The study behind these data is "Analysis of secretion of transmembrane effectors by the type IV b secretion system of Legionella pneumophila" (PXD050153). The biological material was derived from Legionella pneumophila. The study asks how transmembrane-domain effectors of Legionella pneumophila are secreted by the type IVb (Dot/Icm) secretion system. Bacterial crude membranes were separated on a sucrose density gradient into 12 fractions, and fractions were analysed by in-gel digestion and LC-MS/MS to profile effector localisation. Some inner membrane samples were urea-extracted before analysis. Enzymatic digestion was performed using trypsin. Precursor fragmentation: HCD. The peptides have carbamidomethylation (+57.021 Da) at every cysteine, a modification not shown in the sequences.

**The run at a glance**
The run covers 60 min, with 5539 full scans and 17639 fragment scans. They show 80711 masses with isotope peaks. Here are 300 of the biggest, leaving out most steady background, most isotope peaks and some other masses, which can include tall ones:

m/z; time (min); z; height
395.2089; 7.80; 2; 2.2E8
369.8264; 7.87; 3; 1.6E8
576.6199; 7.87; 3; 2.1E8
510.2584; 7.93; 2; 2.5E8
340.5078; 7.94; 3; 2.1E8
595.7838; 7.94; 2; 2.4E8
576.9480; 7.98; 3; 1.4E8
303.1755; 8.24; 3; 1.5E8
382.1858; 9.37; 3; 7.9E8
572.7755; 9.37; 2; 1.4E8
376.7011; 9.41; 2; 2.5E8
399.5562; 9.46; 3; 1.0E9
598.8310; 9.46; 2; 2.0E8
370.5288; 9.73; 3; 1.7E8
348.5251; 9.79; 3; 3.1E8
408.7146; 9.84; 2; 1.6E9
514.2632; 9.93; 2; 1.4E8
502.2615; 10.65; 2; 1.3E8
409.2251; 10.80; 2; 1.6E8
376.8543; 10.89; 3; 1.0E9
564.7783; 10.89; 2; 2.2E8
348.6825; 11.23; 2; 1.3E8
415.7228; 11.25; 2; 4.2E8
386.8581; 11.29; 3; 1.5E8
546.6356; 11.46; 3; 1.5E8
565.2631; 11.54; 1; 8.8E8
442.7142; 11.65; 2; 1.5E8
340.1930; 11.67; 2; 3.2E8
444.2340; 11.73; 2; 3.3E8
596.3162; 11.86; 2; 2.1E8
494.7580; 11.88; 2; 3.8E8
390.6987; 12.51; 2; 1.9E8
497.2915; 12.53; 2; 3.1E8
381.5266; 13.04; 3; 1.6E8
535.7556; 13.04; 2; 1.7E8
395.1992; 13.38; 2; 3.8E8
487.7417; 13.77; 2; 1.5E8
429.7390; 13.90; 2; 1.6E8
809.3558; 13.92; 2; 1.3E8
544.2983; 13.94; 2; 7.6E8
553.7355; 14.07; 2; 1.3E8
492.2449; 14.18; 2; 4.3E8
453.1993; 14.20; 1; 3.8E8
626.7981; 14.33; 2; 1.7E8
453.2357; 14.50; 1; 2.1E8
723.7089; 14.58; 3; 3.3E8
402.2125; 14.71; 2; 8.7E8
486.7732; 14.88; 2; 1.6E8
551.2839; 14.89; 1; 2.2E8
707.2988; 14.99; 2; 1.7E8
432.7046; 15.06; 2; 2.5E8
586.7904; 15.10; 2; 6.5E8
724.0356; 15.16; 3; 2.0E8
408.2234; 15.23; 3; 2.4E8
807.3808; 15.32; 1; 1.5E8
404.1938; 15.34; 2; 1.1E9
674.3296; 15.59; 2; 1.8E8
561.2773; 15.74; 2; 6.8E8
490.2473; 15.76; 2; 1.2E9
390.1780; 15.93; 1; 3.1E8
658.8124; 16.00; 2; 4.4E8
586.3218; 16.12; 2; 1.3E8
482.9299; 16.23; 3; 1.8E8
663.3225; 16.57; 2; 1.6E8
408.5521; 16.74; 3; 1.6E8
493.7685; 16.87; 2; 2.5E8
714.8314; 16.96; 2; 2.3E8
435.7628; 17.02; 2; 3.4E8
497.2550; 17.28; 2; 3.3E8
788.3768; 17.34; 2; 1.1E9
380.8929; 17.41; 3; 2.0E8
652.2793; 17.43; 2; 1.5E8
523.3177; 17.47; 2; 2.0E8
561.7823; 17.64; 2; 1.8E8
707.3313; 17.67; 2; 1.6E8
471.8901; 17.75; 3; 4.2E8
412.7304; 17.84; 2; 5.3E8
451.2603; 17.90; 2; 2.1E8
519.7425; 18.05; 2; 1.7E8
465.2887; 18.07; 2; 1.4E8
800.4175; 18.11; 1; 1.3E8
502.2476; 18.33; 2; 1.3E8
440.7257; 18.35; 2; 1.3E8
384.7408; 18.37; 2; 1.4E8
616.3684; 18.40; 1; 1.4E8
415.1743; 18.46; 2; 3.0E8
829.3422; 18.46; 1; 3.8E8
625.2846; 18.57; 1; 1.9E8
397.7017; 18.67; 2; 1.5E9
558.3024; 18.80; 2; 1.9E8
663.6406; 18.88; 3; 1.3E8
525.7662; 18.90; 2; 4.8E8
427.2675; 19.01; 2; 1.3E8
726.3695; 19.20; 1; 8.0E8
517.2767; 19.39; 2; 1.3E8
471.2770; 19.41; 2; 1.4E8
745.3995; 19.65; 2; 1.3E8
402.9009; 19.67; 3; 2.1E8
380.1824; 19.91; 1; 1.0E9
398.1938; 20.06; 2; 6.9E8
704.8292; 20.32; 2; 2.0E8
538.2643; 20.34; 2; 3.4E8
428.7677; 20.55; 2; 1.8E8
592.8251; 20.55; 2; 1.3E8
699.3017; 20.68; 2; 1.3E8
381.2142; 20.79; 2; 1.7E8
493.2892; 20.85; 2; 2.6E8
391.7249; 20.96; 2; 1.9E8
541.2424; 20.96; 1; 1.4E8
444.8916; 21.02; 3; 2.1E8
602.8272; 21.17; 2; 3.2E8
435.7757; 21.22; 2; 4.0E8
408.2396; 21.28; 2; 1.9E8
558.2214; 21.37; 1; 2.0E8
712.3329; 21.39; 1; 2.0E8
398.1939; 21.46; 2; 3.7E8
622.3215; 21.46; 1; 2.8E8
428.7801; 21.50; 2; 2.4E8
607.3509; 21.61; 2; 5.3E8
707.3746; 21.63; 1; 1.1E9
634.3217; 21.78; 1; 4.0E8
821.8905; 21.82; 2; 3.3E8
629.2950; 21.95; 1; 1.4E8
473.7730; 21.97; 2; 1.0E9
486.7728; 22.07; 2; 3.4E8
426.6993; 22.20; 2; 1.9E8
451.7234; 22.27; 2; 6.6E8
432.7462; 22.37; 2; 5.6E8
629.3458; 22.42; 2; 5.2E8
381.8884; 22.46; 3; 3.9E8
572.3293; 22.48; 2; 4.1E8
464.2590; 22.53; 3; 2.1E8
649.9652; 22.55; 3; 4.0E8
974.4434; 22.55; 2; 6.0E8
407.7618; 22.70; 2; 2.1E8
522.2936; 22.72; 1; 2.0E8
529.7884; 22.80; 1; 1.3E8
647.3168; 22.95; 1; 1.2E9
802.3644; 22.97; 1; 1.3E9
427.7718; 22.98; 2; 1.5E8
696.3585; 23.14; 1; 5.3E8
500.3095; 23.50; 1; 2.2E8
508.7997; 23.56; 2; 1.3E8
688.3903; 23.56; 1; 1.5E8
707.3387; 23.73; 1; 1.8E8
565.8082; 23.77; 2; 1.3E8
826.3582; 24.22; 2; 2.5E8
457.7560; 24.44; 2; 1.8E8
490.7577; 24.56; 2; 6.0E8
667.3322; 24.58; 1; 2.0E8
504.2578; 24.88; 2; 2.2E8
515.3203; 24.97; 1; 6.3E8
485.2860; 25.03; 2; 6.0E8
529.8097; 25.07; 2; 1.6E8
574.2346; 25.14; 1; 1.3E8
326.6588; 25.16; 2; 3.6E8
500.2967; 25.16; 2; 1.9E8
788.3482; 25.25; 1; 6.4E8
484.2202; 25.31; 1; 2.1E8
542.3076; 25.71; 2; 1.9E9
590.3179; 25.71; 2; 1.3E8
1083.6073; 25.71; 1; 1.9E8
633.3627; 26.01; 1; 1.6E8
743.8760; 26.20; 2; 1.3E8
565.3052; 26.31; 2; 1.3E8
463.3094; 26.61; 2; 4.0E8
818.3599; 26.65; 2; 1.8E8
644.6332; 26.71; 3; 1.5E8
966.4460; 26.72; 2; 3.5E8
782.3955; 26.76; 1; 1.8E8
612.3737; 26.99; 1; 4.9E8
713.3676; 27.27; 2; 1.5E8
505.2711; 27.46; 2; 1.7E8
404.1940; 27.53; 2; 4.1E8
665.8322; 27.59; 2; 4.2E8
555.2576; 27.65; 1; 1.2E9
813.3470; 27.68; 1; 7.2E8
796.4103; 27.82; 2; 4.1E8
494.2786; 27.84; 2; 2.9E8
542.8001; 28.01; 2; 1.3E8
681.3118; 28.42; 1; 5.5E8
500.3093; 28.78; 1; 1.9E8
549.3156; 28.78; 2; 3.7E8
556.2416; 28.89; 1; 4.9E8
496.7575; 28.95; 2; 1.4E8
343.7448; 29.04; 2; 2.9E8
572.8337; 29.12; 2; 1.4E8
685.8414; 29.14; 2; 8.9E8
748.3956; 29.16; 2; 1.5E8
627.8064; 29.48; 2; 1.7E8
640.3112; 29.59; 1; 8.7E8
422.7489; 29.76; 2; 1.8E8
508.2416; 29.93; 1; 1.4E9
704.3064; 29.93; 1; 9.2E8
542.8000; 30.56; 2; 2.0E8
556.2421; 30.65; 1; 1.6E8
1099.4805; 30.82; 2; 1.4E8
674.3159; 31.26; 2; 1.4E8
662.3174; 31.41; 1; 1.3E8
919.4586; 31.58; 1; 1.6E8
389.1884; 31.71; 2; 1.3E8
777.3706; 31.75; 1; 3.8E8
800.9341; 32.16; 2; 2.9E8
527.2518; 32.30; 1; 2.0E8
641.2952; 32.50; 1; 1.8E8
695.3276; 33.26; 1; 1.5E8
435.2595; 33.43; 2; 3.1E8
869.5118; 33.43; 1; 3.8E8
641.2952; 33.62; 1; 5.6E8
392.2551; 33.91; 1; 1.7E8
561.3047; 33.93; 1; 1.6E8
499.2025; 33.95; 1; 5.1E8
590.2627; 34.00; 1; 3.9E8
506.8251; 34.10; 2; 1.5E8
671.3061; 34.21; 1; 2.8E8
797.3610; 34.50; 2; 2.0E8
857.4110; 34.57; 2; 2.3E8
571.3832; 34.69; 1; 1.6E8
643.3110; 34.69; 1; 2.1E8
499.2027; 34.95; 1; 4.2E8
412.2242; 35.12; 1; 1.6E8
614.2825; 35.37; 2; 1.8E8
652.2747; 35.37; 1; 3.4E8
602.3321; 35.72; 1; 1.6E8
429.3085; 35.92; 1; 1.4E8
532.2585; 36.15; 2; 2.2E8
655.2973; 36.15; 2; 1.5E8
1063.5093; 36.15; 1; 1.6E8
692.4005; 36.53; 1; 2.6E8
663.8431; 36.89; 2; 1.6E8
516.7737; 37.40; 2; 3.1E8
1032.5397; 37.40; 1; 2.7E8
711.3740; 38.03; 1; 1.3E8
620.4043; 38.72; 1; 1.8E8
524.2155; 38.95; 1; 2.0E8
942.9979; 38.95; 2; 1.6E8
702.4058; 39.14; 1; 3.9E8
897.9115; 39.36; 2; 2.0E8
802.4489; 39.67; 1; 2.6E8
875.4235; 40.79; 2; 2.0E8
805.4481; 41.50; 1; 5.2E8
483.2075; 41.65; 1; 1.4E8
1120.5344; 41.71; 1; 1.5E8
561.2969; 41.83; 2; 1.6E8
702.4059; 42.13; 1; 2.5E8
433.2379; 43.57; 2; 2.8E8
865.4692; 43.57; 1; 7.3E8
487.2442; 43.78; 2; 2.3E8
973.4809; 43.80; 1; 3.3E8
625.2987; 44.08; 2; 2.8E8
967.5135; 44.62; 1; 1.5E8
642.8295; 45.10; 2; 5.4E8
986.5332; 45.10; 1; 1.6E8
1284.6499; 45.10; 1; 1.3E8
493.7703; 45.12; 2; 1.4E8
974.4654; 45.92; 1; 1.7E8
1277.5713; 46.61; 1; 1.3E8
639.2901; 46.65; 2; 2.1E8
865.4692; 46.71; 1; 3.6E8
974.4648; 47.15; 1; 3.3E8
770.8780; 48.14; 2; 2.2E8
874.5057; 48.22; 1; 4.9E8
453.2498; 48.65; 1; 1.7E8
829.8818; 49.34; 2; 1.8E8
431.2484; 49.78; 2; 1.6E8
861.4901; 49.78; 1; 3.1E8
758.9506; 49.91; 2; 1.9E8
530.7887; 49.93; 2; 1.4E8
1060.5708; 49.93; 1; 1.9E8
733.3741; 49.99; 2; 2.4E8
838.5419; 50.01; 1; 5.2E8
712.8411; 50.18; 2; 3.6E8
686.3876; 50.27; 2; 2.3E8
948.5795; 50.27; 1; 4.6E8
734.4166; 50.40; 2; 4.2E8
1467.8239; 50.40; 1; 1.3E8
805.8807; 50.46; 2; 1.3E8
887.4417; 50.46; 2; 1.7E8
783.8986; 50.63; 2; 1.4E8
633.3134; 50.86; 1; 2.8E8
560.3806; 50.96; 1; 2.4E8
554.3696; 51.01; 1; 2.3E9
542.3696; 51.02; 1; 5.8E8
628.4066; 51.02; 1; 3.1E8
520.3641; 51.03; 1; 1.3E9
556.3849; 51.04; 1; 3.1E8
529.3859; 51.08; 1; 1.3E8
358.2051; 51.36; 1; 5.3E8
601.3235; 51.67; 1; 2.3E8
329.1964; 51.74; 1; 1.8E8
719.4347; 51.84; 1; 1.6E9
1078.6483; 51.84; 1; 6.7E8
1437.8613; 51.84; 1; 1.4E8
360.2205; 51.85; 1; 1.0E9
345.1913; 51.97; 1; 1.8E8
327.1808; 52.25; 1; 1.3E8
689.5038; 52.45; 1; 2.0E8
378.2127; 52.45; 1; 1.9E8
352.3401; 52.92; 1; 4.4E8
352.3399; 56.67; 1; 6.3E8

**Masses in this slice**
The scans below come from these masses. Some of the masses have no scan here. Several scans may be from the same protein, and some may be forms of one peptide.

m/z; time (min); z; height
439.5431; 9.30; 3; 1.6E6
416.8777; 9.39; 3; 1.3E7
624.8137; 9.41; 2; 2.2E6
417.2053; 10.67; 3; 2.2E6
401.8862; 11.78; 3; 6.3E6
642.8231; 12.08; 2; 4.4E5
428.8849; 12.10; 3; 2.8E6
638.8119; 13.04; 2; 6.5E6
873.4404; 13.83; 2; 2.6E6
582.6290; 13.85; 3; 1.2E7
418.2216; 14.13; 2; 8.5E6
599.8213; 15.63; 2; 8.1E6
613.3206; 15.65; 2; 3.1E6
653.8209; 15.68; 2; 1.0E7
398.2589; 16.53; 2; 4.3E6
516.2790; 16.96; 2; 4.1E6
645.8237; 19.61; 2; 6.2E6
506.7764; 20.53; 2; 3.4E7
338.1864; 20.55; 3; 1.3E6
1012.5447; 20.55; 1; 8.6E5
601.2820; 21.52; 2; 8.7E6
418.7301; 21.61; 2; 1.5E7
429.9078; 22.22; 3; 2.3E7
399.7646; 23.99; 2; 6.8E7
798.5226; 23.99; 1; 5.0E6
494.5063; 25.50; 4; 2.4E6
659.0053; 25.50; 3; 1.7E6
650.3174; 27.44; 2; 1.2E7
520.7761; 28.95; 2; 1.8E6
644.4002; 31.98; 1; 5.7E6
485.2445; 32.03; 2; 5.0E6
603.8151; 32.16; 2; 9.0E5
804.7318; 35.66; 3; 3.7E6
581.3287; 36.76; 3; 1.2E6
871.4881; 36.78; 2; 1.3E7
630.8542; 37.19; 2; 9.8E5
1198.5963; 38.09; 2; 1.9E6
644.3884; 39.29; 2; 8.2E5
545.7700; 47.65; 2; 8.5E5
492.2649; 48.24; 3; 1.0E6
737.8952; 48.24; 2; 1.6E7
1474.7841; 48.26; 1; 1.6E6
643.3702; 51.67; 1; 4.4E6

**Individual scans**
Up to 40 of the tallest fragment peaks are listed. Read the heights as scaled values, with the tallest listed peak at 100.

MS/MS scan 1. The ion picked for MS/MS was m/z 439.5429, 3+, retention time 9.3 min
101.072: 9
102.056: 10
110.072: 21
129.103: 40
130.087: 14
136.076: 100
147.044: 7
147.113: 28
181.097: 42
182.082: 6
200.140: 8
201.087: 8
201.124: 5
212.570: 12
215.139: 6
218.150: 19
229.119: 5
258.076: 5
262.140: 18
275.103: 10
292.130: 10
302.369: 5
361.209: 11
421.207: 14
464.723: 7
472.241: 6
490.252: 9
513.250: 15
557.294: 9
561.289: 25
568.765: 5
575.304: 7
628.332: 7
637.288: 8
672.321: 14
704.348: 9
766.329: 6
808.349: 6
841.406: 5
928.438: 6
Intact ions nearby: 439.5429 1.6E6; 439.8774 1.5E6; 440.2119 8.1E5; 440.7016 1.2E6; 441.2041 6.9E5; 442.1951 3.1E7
Proposed sequence: YQPSHEVEEAK, confident
Identified fragments:
mz,ion
101.07,imm(Q)
102.06,imm(E)
110.07,imm(H)
129.10,y1-18
130.09,y1-17
136.08,imm(Y)
147.11,y1
200.14,y2-18
201.09,internal EA
201.12,y2-17
218.15,y2
229.12,internal EV
275.10,b2-17
292.13,b2
421.21,y7^2+
464.72,y8^2+
513.25,y9^2+
557.29,y5-18
568.77,y10-17^2+
575.30,y5
704.35,y6
841.41,y7
928.44,y8

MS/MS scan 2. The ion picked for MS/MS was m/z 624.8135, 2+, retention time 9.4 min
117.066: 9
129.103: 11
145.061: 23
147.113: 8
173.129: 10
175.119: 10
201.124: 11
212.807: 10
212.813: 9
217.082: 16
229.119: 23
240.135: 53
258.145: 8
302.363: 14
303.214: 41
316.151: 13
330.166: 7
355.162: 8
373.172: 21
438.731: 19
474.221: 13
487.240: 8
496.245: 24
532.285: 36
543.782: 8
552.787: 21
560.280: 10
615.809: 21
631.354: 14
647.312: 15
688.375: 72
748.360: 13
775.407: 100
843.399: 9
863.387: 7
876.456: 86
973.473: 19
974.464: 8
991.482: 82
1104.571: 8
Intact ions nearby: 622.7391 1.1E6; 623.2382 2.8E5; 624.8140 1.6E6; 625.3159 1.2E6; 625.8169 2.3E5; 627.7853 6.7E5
Proposed sequence: GSLDTSGVNDRK, confident
Identified fragments:
mz,ion
117.07,a2
129.10,y1-18
145.06,b2
147.11,y1
173.13,internal SL-28
201.12,internal SL
217.08,internal DT
229.12,internal LD
240.14,b3-18
258.15,b3
303.21,y2
316.15,internal SLD
330.17,internal LDT
355.16,b4-18
373.17,b4
438.73,y8^2+
474.22,b5
487.24,y9-18^2+
496.25,y9^2+
532.29,y4
543.78,y10-18^2+
552.79,y10^2+
615.81,parent-18^2+
631.35,y5
688.38,y6
775.41,y7
876.46,y8
973.47,y9-18
974.46,y9-17
991.48,y9
1104.57,y10

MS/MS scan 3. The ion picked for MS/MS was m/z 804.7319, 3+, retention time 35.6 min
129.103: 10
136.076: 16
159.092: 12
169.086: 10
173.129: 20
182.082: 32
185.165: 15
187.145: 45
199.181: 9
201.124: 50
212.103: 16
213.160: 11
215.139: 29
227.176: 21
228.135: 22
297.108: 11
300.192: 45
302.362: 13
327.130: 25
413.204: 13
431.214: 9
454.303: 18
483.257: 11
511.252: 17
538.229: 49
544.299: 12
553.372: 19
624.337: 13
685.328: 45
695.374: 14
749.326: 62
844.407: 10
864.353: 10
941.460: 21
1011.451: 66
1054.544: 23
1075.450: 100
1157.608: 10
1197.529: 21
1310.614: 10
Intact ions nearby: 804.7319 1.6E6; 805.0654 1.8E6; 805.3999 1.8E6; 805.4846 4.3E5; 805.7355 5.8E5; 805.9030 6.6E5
Proposed sequence: TLSELPENGIIAVPNDPSNEM(ox)R, possible or TLSELPENGLIAVPNDPSNEM(ox)R, possible
Identified fragments (best match):
mz,ion
187.15,a2
215.14,b2
327.13,internal PND
413.20,b4-18
431.21,b4
511.25,internal PENGI
538.23,y9^2+
544.30,b5
624.34,internal PENGII
685.33,y6-64
749.33,y6
864.35,y7
941.46,b9
1011.45,y9-64
1054.54,b10
1075.45,y9

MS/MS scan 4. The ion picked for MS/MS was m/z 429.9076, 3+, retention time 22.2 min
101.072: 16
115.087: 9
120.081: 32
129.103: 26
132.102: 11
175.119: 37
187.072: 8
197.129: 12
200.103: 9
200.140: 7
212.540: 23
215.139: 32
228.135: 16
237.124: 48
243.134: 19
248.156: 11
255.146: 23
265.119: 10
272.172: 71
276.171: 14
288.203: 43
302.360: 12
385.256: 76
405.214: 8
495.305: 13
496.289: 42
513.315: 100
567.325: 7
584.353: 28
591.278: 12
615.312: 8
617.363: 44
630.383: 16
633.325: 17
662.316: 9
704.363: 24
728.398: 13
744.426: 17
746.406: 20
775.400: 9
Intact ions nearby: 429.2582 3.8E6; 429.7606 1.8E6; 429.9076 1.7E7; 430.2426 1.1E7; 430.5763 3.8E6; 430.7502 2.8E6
Proposed sequence: FKEIDAAQLPR, confident
Identified fragments:
mz,ion
101.07,imm(Q)
120.08,imm(F)
175.12,y1
187.07,internal DA
200.10,internal AQ
215.14,internal EI-28
243.13,internal EI
255.15,y2-17
272.17,y2
276.17,b2
385.26,y3
405.21,b3
495.31,y4-18
496.29,y4-17
513.32,y4
567.33,y5-17
584.35,y5
615.31,b5-18
633.33,b5
704.36,b6
775.40,b7

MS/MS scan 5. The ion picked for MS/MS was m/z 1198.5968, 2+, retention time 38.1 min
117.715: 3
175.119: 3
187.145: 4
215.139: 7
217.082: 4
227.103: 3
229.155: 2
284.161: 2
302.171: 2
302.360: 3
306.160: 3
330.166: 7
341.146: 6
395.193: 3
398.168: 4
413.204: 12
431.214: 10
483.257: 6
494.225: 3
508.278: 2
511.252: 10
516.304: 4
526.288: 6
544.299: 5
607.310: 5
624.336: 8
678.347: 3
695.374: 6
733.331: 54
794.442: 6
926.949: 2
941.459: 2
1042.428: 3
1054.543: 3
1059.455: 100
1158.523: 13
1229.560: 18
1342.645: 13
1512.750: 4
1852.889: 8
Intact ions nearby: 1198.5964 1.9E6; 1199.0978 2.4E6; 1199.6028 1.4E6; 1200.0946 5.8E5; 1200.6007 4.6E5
Proposed sequence: TLSELPENGIIAVPNDPSNEMR, possible or TLSELPENGLIAVPNDPSNEMR, possible
Identified fragments (best match):
mz,ion
175.12,y1
187.15,a2
215.14,b2
217.08,internal SE
227.10,internal PE
284.16,b3-18
302.17,b3
306.16,y2
330.17,internal LSE
341.15,internal PEN
398.17,internal PENG
413.20,b4-18
431.21,b4
511.25,internal PENGI
516.30,a5
526.29,b5-18
544.30,b5
624.34,internal PENGII
733.33,y6
926.95,y17^2+
941.46,b9
1042.43,y9-17
1054.54,b10
1059.46,y9
1158.52,y10
1229.56,y11
1342.65,y12
1512.75,y14
1852.89,y17

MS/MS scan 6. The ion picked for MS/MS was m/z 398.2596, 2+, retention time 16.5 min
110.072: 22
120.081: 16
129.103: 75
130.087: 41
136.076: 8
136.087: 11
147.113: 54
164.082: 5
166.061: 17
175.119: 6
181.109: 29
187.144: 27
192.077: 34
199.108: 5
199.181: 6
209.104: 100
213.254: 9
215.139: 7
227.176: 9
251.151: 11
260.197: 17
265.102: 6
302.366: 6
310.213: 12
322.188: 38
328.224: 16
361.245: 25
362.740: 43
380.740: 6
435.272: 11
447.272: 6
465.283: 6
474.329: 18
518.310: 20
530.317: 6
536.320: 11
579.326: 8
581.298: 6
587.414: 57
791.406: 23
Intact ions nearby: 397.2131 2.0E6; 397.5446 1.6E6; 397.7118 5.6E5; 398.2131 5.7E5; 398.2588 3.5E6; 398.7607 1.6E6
Proposed sequence: AHLITLK, confident
Identified fragments:
mz,ion
110.07,imm(H)
129.10,y1-18
130.09,y1-17
147.11,y1
181.11,a2
187.14,internal IT-28
199.18,internal LI-28
209.10,b2
215.14,internal IT
227.18,internal LI
251.15,internal HL
260.20,y2
310.21,internal LIT-18
322.19,b3
328.22,internal LIT
361.25,y3
362.74,y6^2+
435.27,b4
465.28,internal HLIT
474.33,y4
518.31,b5-18
536.32,b5
587.41,y5

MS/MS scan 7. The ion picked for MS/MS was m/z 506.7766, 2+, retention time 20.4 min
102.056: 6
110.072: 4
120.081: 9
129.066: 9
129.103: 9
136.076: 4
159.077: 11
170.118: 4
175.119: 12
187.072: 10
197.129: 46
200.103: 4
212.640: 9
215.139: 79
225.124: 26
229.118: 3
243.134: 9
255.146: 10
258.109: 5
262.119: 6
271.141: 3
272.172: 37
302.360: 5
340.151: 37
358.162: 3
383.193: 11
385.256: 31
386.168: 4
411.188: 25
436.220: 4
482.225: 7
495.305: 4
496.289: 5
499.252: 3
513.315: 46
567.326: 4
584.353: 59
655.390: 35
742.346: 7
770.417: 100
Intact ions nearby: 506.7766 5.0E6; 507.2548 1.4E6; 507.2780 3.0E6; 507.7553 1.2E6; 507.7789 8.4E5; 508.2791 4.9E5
Against scan 4, this peptide measures about 275.16 Da lighter. Shared peaks include scan 4's y1, y2, y3, y4 and y5. Moved by the same mass: that scan's b5 to 358.16 (b3 here).
Proposed sequence: EIDAAQLPR, confident
Identified fragments:
mz,ion
102.06,a1
159.08,internal DA-28
175.12,y1
187.07,internal DA
200.10,internal AQ
215.14,a2
225.12,b2-18
229.12,internal ID
243.13,b2
255.15,y2-17
258.11,internal DAA
271.14,internal AAQ
272.17,y2
340.15,b3-18
358.16,b3
385.26,y3
386.17,internal DAAQ
411.19,b4-18
482.23,b5-18
495.31,y4-18
496.29,y4-17
513.32,y4
567.33,y5-17
584.35,y5
655.39,y6
770.42,y7

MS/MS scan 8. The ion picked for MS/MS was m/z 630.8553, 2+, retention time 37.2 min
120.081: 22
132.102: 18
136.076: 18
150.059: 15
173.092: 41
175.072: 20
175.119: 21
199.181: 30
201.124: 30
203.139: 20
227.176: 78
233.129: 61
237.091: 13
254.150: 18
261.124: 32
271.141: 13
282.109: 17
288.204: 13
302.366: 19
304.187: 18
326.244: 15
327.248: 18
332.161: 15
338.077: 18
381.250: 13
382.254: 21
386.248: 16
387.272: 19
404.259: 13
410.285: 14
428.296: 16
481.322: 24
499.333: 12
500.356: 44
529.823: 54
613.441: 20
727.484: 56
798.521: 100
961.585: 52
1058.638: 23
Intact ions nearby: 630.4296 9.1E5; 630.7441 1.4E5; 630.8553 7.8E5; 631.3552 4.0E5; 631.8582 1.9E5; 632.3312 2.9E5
Proposed sequence: DSPYANIIVIR, confident
Identified fragments:
mz,ion
136.08,imm(Y)
175.07,a2
175.12,y1
199.18,internal II-28
227.18,internal II
233.13,internal PY-28
261.12,internal PY
282.11,b3-18
288.20,y2
326.24,internal IIV
332.16,internal PYA
387.27,y3
500.36,y4
529.82,y9^2+
613.44,y5
727.48,y6
798.52,y7
961.59,y8
1058.64,y9

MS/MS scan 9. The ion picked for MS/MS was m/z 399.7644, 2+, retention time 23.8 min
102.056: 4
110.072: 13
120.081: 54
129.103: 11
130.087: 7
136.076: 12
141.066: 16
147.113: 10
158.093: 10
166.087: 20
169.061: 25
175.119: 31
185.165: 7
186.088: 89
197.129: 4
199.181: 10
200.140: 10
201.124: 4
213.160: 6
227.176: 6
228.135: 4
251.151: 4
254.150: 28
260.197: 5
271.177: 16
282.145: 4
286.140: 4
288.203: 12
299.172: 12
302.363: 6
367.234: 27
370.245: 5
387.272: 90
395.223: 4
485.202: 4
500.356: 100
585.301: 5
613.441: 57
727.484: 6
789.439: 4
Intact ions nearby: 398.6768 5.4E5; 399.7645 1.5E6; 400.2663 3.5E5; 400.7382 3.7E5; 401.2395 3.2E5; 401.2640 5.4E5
Relative to scan 8, this peptide measures about 462.18 Da lighter. The peaks in common include that scan's y1, y2, y3, y4, y5 and y6.
Proposed sequence: ANIIVIR, confident
Identified fragments:
mz,ion
158.09,a2
169.06,b2-17
175.12,y1
185.17,internal IV-28
186.09,b2
199.18,internal II-28
200.14,internal NI-28
213.16,internal IV
227.18,internal II
228.14,internal NI
271.18,a3
282.15,b3-17
288.20,y2
299.17,b3
370.25,y3-17
387.27,y3
500.36,y4
613.44,y5
727.48,y6

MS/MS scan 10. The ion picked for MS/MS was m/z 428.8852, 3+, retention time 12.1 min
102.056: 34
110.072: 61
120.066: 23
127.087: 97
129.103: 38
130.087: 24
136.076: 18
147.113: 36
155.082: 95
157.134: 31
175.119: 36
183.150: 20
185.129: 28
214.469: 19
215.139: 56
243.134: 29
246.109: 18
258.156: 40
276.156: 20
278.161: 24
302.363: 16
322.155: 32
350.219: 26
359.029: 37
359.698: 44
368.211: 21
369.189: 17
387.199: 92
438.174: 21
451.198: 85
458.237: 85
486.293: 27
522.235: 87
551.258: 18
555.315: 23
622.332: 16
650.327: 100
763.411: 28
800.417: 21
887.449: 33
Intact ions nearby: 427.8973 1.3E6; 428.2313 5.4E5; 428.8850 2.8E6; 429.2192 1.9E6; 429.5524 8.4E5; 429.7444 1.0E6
Proposed sequence: VLHEGNIAEM(ox)R, confident
Identified fragments:
mz,ion
102.06,imm(E)
110.07,imm(H)
175.12,y1
258.16,y2-64
322.16,y2
350.22,b3
387.20,y3-64
438.17,internal HEGN
451.20,y3
458.24,y4-64
522.24,y4
622.33,a6
650.33,b6
763.41,b7

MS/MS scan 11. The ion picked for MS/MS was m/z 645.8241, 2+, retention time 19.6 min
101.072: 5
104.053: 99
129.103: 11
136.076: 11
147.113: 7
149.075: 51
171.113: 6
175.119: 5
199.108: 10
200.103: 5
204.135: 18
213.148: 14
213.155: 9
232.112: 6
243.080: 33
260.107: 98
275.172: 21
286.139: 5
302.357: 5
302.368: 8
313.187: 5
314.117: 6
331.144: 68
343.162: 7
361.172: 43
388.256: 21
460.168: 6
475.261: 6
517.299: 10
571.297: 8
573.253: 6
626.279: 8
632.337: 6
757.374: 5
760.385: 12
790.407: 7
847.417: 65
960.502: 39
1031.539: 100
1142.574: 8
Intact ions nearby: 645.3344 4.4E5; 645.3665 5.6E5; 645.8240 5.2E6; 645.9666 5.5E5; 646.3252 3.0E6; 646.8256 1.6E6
Proposed sequence: MQALSNEELAGK, confident
Identified fragments:
mz,ion
101.07,imm(Q)
104.05,imm(M)
129.10,y1-18
147.11,y1
200.10,internal QA
204.14,y2
232.11,a2
243.08,b2-17
260.11,b2
275.17,y3
313.19,internal QAL
314.12,b3-17
331.14,b3
388.26,y4
460.17,internal SNEE
517.30,y5
571.30,y11-18^2+
760.39,y7
847.42,y8
960.50,y9
1031.54,y10
1142.57,y11-17

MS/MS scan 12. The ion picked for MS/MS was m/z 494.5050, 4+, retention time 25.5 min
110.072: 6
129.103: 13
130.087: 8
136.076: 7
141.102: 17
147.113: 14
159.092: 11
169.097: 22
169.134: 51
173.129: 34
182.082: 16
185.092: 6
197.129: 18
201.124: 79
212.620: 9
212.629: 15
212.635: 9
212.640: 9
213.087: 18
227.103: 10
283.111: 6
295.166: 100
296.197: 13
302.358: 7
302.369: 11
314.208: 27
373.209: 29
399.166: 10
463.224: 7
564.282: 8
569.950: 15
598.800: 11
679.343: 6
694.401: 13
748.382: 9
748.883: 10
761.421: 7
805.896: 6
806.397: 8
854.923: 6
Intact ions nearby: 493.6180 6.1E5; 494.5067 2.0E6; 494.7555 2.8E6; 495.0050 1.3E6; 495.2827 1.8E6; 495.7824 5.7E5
Proposed sequence: APVPDWIDKDHSIQPEK, probable
Identified fragments:
mz,ion
110.07,imm(H)
129.10,y1-18
130.09,y1-17
141.10,a2
147.11,y1
159.09,imm(W)
169.10,b2
373.21,y3
399.17,internal PDW
569.95,y14^3+
598.80,y10^2+
748.38,y12^2+
748.88,y12^2+ isotope
805.90,y13^2+
806.40,y13^2+ isotope

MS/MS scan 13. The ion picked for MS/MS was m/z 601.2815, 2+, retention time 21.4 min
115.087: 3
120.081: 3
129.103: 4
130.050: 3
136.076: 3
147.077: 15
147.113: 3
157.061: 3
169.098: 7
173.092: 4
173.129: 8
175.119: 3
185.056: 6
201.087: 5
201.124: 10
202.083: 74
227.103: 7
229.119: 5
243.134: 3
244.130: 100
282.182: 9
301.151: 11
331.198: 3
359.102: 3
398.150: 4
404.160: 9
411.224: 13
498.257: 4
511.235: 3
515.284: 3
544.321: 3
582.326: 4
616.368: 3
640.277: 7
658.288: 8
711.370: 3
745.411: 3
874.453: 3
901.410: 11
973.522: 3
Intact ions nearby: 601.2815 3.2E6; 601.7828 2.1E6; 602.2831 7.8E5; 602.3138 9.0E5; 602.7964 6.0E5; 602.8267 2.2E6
Proposed sequence: SNVPALESCPQ, confident
Identified fragments:
mz,ion
130.05,y1-17
147.08,y1
169.10,internal PA
185.06,b2-17
202.08,b2
227.10,y2-17
243.13,internal LE
244.13,y2
282.18,internal PAL
301.15,b3
404.16,y3
411.22,internal PALE
498.26,internal PALES
582.33,b6
658.29,internal PALESC
711.37,b7
901.41,y8

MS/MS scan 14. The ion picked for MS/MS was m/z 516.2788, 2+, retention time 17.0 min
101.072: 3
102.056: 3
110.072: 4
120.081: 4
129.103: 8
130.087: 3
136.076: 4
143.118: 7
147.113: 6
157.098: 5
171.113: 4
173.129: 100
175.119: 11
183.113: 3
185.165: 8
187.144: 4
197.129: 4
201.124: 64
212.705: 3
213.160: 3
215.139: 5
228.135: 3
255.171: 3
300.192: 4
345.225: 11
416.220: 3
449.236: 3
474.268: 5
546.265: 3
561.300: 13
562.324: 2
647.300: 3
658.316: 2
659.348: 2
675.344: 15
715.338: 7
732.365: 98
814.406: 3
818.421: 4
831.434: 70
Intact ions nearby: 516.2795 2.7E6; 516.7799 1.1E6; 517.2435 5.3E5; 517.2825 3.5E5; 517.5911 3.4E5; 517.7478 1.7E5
Proposed sequence: SLVGNSEGIR, confident
Identified fragments:
mz,ion
102.06,imm(E)
129.10,internal VG-28
143.12,internal GI-28
157.10,internal VG
171.11,internal GI
173.13,a2
175.12,y1
183.11,b2-18
185.17,internal LV-28
201.12,b2
213.16,internal LV
300.19,b3
345.23,y3
416.22,y8^2+
474.27,y4
561.30,y5
658.32,y6-17
675.34,y6
715.34,y7-17
732.37,y7
814.41,y8-17
831.43,y8

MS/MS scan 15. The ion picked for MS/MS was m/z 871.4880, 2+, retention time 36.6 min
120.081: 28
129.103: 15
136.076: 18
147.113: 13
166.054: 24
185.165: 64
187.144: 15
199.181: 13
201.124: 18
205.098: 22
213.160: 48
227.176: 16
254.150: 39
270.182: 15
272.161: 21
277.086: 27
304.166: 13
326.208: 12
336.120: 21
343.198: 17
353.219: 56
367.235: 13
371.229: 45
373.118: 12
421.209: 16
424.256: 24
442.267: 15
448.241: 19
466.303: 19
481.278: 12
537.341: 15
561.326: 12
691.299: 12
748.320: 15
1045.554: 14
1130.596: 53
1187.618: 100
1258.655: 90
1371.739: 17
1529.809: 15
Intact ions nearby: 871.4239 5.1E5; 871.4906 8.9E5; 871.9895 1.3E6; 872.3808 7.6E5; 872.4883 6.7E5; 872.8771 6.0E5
Proposed sequence: VIGTIAGPETELIETAK, confident
Identified fragments:
mz,ion
129.10,y1-18
147.11,y1
185.17,a2
199.18,internal LI-28
201.12,y2-17
213.16,b2
227.18,internal LI
254.15,internal IGT-18
270.18,b3
272.16,internal IGT
343.20,internal GTIA
353.22,b4-18
371.23,b4
448.24,y4
466.30,b5-18
537.34,b6-18
561.33,y5
1130.60,y10
1187.62,y11
1258.66,y12
1371.74,y13
1529.81,y15

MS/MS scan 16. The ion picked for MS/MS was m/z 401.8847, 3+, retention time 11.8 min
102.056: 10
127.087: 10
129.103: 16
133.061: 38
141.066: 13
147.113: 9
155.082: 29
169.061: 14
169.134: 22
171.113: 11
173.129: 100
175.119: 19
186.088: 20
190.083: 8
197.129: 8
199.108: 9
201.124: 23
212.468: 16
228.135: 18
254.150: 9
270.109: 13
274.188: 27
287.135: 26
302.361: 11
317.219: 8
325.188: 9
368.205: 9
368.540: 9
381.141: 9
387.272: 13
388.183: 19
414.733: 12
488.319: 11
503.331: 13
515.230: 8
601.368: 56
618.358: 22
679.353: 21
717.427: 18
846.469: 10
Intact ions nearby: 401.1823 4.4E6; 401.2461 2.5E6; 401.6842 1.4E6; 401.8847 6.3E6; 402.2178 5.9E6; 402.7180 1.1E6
Proposed sequence: ANATEVDSLKR, confident
Identified fragments:
mz,ion
102.06,imm(E)
169.06,b2-17
175.12,y1
186.09,b2
414.73,y7-18^2+
503.33,y4
618.36,y5
717.43,y6
846.47,y7

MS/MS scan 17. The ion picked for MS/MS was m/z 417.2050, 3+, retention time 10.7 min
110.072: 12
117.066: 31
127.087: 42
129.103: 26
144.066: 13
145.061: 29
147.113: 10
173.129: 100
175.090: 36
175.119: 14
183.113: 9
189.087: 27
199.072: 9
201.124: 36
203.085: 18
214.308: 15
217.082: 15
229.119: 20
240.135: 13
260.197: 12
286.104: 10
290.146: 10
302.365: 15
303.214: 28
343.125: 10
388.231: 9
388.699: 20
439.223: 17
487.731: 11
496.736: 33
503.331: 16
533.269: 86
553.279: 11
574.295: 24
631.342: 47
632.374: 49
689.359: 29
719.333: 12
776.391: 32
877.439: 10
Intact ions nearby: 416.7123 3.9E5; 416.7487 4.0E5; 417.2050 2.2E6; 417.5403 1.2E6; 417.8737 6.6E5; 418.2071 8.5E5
Against scan 2, the neutral mass is about 0.98 Da heavier. Recurring here: scan 2's b2, y1 and y2. Shifted by that mass, divided by the ion's charge: scan 2's y4 to 533.27, y6 to 689.36, y7 to 776.39, y8 to 877.44, y8^2+ to 439.22.
Proposed sequence: GSLDTSGVN(deam)DRK, probable
Identified fragments:
mz,ion
117.07,a2
129.10,y1-18
145.06,b2
147.11,y1
240.14,b3-18
303.21,y2
388.70,y7^2+
439.22,y8^2+
487.73,y9-18^2+
496.74,y9^2+
533.27,y4
553.28,y10^2+
689.36,y6
776.39,y7
877.44,y8

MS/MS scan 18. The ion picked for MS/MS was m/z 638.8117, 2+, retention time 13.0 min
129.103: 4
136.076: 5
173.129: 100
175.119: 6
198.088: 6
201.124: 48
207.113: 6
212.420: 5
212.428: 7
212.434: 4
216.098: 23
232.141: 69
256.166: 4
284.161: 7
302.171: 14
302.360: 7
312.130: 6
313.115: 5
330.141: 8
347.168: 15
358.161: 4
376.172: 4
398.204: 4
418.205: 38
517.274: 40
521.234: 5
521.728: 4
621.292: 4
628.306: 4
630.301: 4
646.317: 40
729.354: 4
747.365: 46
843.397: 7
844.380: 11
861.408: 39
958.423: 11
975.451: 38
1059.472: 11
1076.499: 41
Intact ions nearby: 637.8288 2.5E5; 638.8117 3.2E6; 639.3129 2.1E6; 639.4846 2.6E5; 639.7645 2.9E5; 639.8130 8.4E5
Proposed sequence: SLTNNTEVADGR, confident
Identified fragments:
mz,ion
173.13,a2
175.12,y1
198.09,internal TN-18
201.12,b2
216.10,internal TN
232.14,y2
284.16,b3-18
302.17,b3
330.14,y3-17
347.17,y3
398.20,b4-18
418.21,y4
517.27,y5
628.31,y6-18
630.30,parent-17^2+
646.32,y6
729.35,y7-18
747.37,y7
843.40,y8-18
844.38,y8-17
861.41,y8
958.42,y9-17
975.45,y9
1059.47,y10-17
1076.50,y10

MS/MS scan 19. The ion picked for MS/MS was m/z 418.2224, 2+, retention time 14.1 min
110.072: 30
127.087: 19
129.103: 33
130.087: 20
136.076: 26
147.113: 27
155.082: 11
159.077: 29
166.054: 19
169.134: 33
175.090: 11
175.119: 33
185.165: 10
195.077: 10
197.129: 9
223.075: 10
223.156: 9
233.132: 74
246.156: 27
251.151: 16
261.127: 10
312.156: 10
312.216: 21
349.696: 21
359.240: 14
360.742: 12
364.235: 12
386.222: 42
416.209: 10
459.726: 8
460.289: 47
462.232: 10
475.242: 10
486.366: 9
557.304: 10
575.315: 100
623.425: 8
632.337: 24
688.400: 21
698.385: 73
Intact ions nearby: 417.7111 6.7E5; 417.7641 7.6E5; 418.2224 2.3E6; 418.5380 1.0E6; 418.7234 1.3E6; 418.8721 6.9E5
Proposed sequence: M(ox)LDTIAR, confident
Identified fragments:
mz,ion
175.12,y1
197.13,b2-64
233.13,a2
246.16,y2
261.13,b2
312.16,b3-64
359.24,y3
386.22,parent-64^2+
460.29,y4
557.30,y5-18
575.32,y5
688.40,y6

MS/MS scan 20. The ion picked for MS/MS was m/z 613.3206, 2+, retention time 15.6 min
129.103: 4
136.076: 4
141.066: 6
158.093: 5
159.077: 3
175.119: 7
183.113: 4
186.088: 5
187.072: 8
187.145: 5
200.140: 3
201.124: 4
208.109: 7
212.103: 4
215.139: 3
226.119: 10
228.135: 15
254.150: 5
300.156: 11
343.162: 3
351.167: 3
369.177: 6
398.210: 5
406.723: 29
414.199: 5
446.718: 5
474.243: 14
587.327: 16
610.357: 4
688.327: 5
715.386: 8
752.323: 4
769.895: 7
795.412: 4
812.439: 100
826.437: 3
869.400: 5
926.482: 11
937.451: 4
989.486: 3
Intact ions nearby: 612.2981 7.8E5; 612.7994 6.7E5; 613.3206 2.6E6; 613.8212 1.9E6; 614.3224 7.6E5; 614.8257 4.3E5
Proposed sequence: ADINPQINNAR, possible or ADLNPQINNAR, possible
Identified fragments (best match):
mz,ion
158.09,y1-17
159.08,a2
175.12,y1
186.09,internal NA
187.07,b2
200.14,internal IN-28
212.10,internal NP
226.12,internal PQ
228.14,internal IN
300.16,b3
343.16,internal DIN
398.21,y7-17^2+
406.72,y7^2+
414.20,b4
474.24,y4
587.33,y5
715.39,y6
795.41,y7-17
812.44,y7
926.48,y8

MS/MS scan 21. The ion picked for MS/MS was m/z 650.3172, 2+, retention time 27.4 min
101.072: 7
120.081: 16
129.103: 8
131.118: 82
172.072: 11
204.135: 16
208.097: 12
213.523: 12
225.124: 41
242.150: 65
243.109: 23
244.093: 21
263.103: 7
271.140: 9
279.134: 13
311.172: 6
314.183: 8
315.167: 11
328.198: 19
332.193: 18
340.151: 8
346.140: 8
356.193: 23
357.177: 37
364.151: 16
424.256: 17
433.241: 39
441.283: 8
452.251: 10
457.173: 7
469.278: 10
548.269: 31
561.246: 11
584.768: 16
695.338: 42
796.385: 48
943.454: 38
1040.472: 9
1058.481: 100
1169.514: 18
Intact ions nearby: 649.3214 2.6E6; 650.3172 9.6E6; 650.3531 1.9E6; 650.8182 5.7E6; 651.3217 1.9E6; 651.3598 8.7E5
Proposed sequence: LQDFTFDTQGK, confident
Identified fragments:
mz,ion
101.07,imm(Q)
120.08,imm(F)
129.10,y1-18
204.14,y2
225.12,b2-17
242.15,b2
244.09,internal QD
263.10,internal DF
314.18,y3-18
315.17,y3-17
332.19,y3
340.15,b3-17
346.14,internal DFT-18
357.18,b3
364.15,internal DFT
433.24,y4
548.27,y5
584.77,y10-18^2+
695.34,y6
796.39,y7
943.45,y8
1040.47,y9-18
1058.48,y9
1169.51,y10-17

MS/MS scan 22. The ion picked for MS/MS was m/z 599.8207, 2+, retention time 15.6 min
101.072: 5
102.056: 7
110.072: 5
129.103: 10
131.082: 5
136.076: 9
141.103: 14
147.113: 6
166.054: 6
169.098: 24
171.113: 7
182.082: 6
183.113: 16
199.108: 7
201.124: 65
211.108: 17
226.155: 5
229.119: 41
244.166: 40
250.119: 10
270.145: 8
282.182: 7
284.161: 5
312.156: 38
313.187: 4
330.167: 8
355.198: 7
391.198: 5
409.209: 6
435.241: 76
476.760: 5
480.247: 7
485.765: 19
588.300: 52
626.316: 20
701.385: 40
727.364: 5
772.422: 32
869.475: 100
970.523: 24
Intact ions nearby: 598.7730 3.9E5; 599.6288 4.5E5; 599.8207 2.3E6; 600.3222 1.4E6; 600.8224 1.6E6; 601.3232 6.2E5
Proposed sequence: EVTPAISQEPK, confident
Identified fragments:
mz,ion
101.07,imm(Q)
102.06,a1
129.10,y1-18
141.10,internal PA-28
147.11,y1
169.10,internal PA
171.11,internal TP-28
199.11,internal TP
201.12,a2
211.11,b2-18
226.16,y2-18
229.12,b2
244.17,y2
270.15,internal TPA
282.18,internal PAI
312.16,b3-18
330.17,b3
355.20,y3-18
409.21,b4-18
435.24,y8^2+
476.76,y9-18^2+
480.25,b5-18
485.77,y9^2+
588.30,y5
626.32,internal PAISQE
701.39,y6
772.42,y7
869.48,y8
970.52,y9

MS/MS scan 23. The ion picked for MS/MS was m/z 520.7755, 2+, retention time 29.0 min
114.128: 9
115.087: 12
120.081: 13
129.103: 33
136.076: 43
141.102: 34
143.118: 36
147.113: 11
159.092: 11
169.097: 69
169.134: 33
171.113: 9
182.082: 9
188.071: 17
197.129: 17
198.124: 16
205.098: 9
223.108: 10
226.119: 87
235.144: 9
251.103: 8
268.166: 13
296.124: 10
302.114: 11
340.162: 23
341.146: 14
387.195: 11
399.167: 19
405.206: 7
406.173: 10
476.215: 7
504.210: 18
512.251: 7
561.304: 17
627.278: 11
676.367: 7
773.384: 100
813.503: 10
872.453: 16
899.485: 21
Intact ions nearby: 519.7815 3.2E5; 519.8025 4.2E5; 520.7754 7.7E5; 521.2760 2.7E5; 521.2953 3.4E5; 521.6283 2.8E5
Proposed sequence: APVPDWIDK, probable
Identified fragments:
mz,ion
129.10,y1-18
141.10,a2
147.11,y1
159.09,imm(W)
169.10,b2
268.17,b3
387.20,y6^2+
399.17,internal PDW
512.25,internal PDWI
561.30,y4
627.28,internal PDWID
773.38,y6
872.45,y7

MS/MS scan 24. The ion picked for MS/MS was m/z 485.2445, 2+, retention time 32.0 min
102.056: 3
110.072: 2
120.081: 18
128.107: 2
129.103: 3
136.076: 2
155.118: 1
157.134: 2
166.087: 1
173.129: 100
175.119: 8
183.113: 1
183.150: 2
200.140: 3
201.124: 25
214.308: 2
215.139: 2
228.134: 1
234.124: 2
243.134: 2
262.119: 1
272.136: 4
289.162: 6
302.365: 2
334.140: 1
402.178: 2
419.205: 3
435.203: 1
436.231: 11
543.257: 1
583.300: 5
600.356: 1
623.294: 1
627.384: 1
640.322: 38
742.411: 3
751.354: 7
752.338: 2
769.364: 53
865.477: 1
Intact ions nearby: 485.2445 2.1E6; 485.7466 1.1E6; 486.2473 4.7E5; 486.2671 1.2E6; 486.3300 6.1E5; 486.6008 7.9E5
Proposed sequence: SLEGFFNR, confident
Identified fragments:
mz,ion
102.06,imm(E)
120.08,imm(F)
173.13,a2
175.12,y1
183.11,b2-18
201.12,b2
215.14,internal LE-28
234.12,internal FN-28
243.13,internal LE
262.12,internal FN
272.14,y2-17
289.16,y2
334.14,internal EGF
419.21,y3-17
436.23,y3
583.30,y4
623.29,y5-17
640.32,y5
751.35,y6-18
752.34,y6-17
769.36,y6

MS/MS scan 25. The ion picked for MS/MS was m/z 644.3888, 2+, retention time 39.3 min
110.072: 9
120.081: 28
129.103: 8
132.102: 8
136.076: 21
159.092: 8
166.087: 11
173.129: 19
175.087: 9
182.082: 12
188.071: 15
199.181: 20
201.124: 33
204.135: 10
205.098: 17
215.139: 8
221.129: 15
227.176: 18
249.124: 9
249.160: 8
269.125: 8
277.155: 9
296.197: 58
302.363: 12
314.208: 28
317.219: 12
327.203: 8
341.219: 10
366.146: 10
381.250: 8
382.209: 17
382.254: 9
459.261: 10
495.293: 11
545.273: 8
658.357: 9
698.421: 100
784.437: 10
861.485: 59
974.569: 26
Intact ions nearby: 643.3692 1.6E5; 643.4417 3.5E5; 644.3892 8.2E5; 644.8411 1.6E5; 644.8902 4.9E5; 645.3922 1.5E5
Proposed sequence: LSILYPNGIIGK, confident
Identified fragments:
mz,ion
129.10,y1-18
136.08,imm(Y)
173.13,a2
199.18,internal IL-28
201.12,b2
204.14,y2
227.18,internal IL
249.16,internal LY-28
269.13,internal PNG
277.16,internal LY
296.20,b3-18
314.21,b3
317.22,y3
341.22,internal GIIG
382.21,internal PNGI
495.29,internal PNGII
698.42,y7
861.49,y8
974.57,y9

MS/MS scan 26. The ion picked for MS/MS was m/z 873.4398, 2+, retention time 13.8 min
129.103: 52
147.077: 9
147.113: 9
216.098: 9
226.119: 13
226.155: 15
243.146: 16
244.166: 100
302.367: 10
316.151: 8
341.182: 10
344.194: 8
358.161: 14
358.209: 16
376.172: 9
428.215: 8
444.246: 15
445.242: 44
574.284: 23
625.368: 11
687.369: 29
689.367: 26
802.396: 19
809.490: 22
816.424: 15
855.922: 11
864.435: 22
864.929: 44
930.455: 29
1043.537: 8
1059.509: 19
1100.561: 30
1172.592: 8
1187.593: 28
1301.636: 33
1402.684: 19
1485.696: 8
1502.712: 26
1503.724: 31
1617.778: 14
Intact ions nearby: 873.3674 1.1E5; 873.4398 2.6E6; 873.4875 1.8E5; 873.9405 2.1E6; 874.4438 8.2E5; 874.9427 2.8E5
Proposed sequence: KNTTNSGIQDIESNPK, confident
Identified fragments:
mz,ion
129.10,y1-18
147.11,y1
216.10,internal NT
226.12,b2-17
226.16,y2-18
243.15,b2
244.17,y2
341.18,y3-17
344.19,b3
358.16,internal DIE
358.21,y3
428.22,b4-17
445.24,b4
574.28,y5
687.37,y6
802.40,y7
816.42,b8
864.44,parent-18^2+
864.93,parent-17^2+
930.46,y8
1043.54,y9
1059.51,b10
1100.56,y10
1172.59,b11
1187.59,y11
1301.64,b12
1402.68,y13
1485.70,b14-17
1502.71,b14
1503.72,y14
1617.78,y15

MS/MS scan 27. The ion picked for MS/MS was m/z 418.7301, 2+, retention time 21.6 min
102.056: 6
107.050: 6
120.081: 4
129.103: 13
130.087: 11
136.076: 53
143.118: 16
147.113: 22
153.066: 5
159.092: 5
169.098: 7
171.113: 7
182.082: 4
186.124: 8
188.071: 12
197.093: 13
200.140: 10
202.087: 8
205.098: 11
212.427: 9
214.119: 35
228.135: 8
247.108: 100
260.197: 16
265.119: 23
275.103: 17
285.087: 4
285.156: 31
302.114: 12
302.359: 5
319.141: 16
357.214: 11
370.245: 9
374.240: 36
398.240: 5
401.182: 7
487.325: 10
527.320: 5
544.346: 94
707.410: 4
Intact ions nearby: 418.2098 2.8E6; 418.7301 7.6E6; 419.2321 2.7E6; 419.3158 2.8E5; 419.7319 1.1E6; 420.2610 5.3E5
Proposed sequence: EYGLNIK, confident
Identified fragments:
mz,ion
102.06,a1
129.10,y1-18
130.09,y1-17
136.08,imm(Y)
143.12,internal GL-28
147.11,y1
171.11,internal GL
200.14,internal LN-28
228.14,internal LN
260.20,y2
265.12,a2
275.10,b2-18
285.16,internal GLN
357.21,y3-17
374.24,y3
398.24,internal GLNI
487.33,y4
527.32,y5-17
544.35,y5
707.41,y6

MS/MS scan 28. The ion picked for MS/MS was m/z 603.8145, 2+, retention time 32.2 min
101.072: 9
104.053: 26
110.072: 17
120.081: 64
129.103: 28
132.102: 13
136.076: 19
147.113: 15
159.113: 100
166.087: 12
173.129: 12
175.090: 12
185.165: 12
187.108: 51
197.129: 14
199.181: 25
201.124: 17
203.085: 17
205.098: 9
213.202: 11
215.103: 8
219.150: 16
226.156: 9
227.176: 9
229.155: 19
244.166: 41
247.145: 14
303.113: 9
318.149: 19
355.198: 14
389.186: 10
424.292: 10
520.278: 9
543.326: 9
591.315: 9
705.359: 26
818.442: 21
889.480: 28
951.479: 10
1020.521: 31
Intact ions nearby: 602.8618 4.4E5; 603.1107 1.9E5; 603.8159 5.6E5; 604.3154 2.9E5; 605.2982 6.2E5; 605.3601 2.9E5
Proposed sequence: SVMAINAFEPK, confident
Identified fragments:
mz,ion
104.05,imm(M)
120.08,imm(F)
129.10,y1-18
147.11,y1
159.11,a2
175.09,internal MA-28
187.11,b2
203.09,internal MA
226.16,y2-18
244.17,y2
318.15,b3
355.20,y3-18
389.19,b4
520.28,y4
591.32,y5
705.36,y6
818.44,y7
889.48,y8
1020.52,y9

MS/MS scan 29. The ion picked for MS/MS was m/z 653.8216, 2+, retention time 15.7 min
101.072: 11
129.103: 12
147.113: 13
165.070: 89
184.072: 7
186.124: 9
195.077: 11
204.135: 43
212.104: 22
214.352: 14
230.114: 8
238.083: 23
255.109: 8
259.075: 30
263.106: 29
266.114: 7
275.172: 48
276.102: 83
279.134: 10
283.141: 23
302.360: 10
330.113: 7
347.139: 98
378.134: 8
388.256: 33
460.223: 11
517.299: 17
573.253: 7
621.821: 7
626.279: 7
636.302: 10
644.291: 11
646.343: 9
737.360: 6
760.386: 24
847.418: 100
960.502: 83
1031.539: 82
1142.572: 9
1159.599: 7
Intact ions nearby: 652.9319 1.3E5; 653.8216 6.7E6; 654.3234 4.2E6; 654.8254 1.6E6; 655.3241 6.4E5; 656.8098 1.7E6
Compared with scan 11, the neutral mass is about 15.99 Da heavier. The peaks in common include that scan's y2, y3, y4, y5, y7, y8, y9 and y10. Moved by the same mass: that scan's b2 to 276.10, b3 to 347.14.
Proposed sequence: M(ox)QALSNEELAGK, confident
Identified fragments:
mz,ion
101.07,imm(Q)
129.10,y1-18
147.11,y1
186.12,y2-18
204.14,y2
212.10,b2-64
259.08,b2-17
275.17,y3
276.10,b2
283.14,b3-64
330.11,b3-17
347.14,b3
388.26,y4
460.22,b4
517.30,y5
621.82,parent-64^2+
646.34,y6
760.39,y7
847.42,y8
960.50,y9
1031.54,y10
1142.57,y11-17
1159.60,y11

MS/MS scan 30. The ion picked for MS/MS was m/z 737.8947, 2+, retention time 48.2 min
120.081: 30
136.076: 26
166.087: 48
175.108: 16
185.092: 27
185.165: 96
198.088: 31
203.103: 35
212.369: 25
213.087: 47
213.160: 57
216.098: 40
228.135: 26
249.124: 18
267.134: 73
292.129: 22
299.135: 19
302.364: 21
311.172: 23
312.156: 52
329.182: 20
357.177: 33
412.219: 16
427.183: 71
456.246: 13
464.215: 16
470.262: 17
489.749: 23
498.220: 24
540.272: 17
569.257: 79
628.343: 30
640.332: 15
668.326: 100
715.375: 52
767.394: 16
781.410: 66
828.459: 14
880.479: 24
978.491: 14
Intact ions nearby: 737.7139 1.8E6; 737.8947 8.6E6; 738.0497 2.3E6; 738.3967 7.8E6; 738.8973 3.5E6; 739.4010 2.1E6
Proposed sequence: VLPDVDAAVINTTF, probable
Identified fragments:
mz,ion
120.08,imm(F)
166.09,y1
185.17,a2
213.16,b2
249.12,y2-18
267.13,y2
311.17,internal INT-18
312.16,internal PDV
329.18,internal INT
357.18,internal VDAA
427.18,internal PDVD
464.22,y4-18
498.22,internal PDVDA
569.26,internal PDVDAA
781.41,b8
880.48,b9

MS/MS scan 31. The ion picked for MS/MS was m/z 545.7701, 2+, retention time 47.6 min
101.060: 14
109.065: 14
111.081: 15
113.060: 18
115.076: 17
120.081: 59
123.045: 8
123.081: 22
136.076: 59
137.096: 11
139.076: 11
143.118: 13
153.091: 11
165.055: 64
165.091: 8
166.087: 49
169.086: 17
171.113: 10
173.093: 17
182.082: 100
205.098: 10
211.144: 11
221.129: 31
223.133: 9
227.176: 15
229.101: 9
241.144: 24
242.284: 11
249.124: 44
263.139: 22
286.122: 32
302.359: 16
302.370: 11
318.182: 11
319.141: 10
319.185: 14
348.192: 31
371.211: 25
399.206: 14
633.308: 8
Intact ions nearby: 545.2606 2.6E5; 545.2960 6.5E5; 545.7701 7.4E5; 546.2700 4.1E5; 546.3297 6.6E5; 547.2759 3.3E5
Proposed sequence: TFVYPMGIY, possible
Identified fragments:
mz,ion
120.08,imm(F)
136.08,imm(Y)
182.08,y1
221.13,a2
249.12,b2
286.12,internal PMG
348.19,b3
399.21,internal PMGI

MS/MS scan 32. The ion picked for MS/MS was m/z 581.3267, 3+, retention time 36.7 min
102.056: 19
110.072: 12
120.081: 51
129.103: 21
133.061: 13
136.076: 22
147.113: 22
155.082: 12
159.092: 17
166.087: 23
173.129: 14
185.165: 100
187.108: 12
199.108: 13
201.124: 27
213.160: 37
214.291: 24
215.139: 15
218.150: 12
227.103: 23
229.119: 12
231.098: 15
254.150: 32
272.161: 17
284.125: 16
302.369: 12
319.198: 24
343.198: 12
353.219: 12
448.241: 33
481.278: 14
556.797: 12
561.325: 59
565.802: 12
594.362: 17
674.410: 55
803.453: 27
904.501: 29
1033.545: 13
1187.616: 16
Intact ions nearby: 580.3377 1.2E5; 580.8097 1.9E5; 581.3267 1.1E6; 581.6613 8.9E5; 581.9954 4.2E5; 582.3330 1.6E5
Same neutral mass as scan 15, in a different charge state and at about the same time. The peaks in common include that scan's b2, y1, y4, y5 and y11.
Proposed sequence: VIGTIAGPETELIETAK, confident
Identified fragments:
mz,ion
102.06,imm(E)
129.10,y1-18
147.11,y1
155.08,internal GP
185.17,a2
199.11,internal PE-28
201.12,y2-17
213.16,b2
215.14,internal TI
218.15,y2
227.10,internal PE
231.10,internal ET
272.16,y5-18^2+
284.13,internal GPE
319.20,y3
343.20,internal GTIA
353.22,b4-18
448.24,y4
556.80,y10-18^2+
561.33,y5
565.80,y10^2+
594.36,b7-18
674.41,y6
803.45,y7
904.50,y8
1033.55,y9
1187.62,y11

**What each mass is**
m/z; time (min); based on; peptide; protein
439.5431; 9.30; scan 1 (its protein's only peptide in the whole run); YQPSHEVEEAK; Pyruvate dehydrogenase E1 component subunit alpha (Q5ZV82) (rests on one peptide)
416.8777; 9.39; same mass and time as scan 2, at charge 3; GSLDTSGVNDRK; rpsL
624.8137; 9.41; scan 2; GSLDTSGVNDRK; rpsL
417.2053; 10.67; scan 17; GSLDTSGVN(deam)DRK; rpsL
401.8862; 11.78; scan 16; ANATEVDSLKR; vipA
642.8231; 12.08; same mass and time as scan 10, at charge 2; VLHEGNIAEM(ox)R; secA
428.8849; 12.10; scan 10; VLHEGNIAEM(ox)R; secA
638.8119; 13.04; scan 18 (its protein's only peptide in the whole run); SLTNNTEVADGR; ABC transporter substrate-binding protein (A0AAN5T0S6) (rests on one peptide)
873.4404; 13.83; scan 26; KNTTNSGIQDIESNPK; MetQ/NlpA family lipoprotein (A0A2S6EYH5)
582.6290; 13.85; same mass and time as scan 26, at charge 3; KNTTNSGIQDIESNPK; MetQ/NlpA family lipoprotein (A0A2S6EYH5)
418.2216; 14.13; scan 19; M(ox)LDTIAR; Intermembrane phospholipid transport system permease protein MlaE (A0A378K6B1)
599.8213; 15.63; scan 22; EVTPAISQEPK; vipA
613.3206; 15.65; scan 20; ADINPQINNAR (I or L uncertain); vipA
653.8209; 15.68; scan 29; M(ox)QALSNEELAGK; secA
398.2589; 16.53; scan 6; AHLITLK; MetQ/NlpA family lipoprotein (A0A2S6EYH5)
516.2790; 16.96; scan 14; SLVGNSEGIR; fleQ
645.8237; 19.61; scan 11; MQALSNEELAGK; secA
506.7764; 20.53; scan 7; EIDAAQLPR; MetQ/NlpA family lipoprotein (A0A2S6EYH5)
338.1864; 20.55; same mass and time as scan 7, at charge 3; EIDAAQLPR; MetQ/NlpA family lipoprotein (A0A2S6EYH5)
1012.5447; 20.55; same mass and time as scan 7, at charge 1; EIDAAQLPR; MetQ/NlpA family lipoprotein (A0A2S6EYH5)
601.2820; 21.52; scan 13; SNVPALESCPQ; rpsL
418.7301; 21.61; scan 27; EYGLNIK; MetQ/NlpA family lipoprotein (A0A2S6EYH5)
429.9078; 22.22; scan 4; FKEIDAAQLPR; MetQ/NlpA family lipoprotein (A0A2S6EYH5)
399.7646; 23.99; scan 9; ANIIVIR; MetQ/NlpA family lipoprotein (A0A2S6EYH5)
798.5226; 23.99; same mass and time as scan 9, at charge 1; ANIIVIR; MetQ/NlpA family lipoprotein (A0A2S6EYH5)
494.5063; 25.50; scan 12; APVPDWIDKDHSIQPEK; secA
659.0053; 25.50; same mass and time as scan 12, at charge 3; APVPDWIDKDHSIQPEK; secA
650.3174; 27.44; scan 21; LQDFTFDTQGK; Outer membrane beta-barrel protein (A0AAN5PHE2)
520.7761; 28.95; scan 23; APVPDWIDK; secA
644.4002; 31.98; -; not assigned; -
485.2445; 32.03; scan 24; SLEGFFNR; Outer membrane beta-barrel protein (A0AAN5PHE2)
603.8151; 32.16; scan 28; SVMAINAFEPK; secA
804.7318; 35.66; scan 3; TLSELPENGIIAVPNDPSNEM(ox)R (I or L uncertain); MetQ/NlpA family lipoprotein (A0A2S6EYH5)
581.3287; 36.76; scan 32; VIGTIAGPETELIETAK; MetQ/NlpA family lipoprotein (A0A2S6EYH5)
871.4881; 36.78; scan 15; VIGTIAGPETELIETAK; MetQ/NlpA family lipoprotein (A0A2S6EYH5)
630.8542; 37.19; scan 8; DSPYANIIVIR; MetQ/NlpA family lipoprotein (A0A2S6EYH5)
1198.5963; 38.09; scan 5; TLSELPENGIIAVPNDPSNEMR (I or L uncertain); MetQ/NlpA family lipoprotein (A0A2S6EYH5)
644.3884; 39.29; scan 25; LSILYPNGIIGK; fleQ
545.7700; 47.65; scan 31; TFVYPMGIY (only a guess); MetQ/NlpA family lipoprotein (A0A2S6EYH5), if the peptide is right
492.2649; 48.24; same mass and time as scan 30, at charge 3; VLPDVDAAVINTTF; MetQ/NlpA family lipoprotein (A0A2S6EYH5)
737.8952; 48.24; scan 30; VLPDVDAAVINTTF; MetQ/NlpA family lipoprotein (A0A2S6EYH5)
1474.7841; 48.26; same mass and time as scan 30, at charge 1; VLPDVDAAVINTTF; MetQ/NlpA family lipoprotein (A0A2S6EYH5)
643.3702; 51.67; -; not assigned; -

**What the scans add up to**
- Scans 2, 13 and 17: 2 peptides of Small ribosomal subunit protein uS12 (rpsL, Q5ZYP8). These scans cover residues 19-29 and 100-111 of its 126 residues.
- Scans 3, 4, 5, 6, 7, 8, 9, 15, 26, 27, 30 and 32: 10 peptides of MetQ/NlpA family lipoprotein (C3928_09225, A0A2S6EYH5). These scans cover residues 30-46, 52-58, 119-140, 148-169, 173-197 and 216-226 of its 263 residues. Scan 31 may belong here too.
- Scans 10, 11, 12, 23, 28 and 29: 5 peptides of Protein translocase subunit SecA (secA, Q5ZVH7). These scans cover residues 24-46, 93-103 and 714-730 of its 896 residues.
- Scans 14 and 25: 2 peptides of Transcriptional regulator FleQ (fleQ, Q5ZX79). These scans cover residues 136-145 and 363-374 of its 471 residues.
- Scans 16, 20 and 22: 3 peptides of VipA (vipA, Q5ZYI2). These scans cover residues 152-162, 192-202 and 257-267 of its 352 residues.
- Scans 21 and 24: 2 peptides of Outer membrane beta-barrel protein (JBJ86_02645, A0AAN5PHE2). These scans cover residues 97-104 and 214-224 of its 254 residues.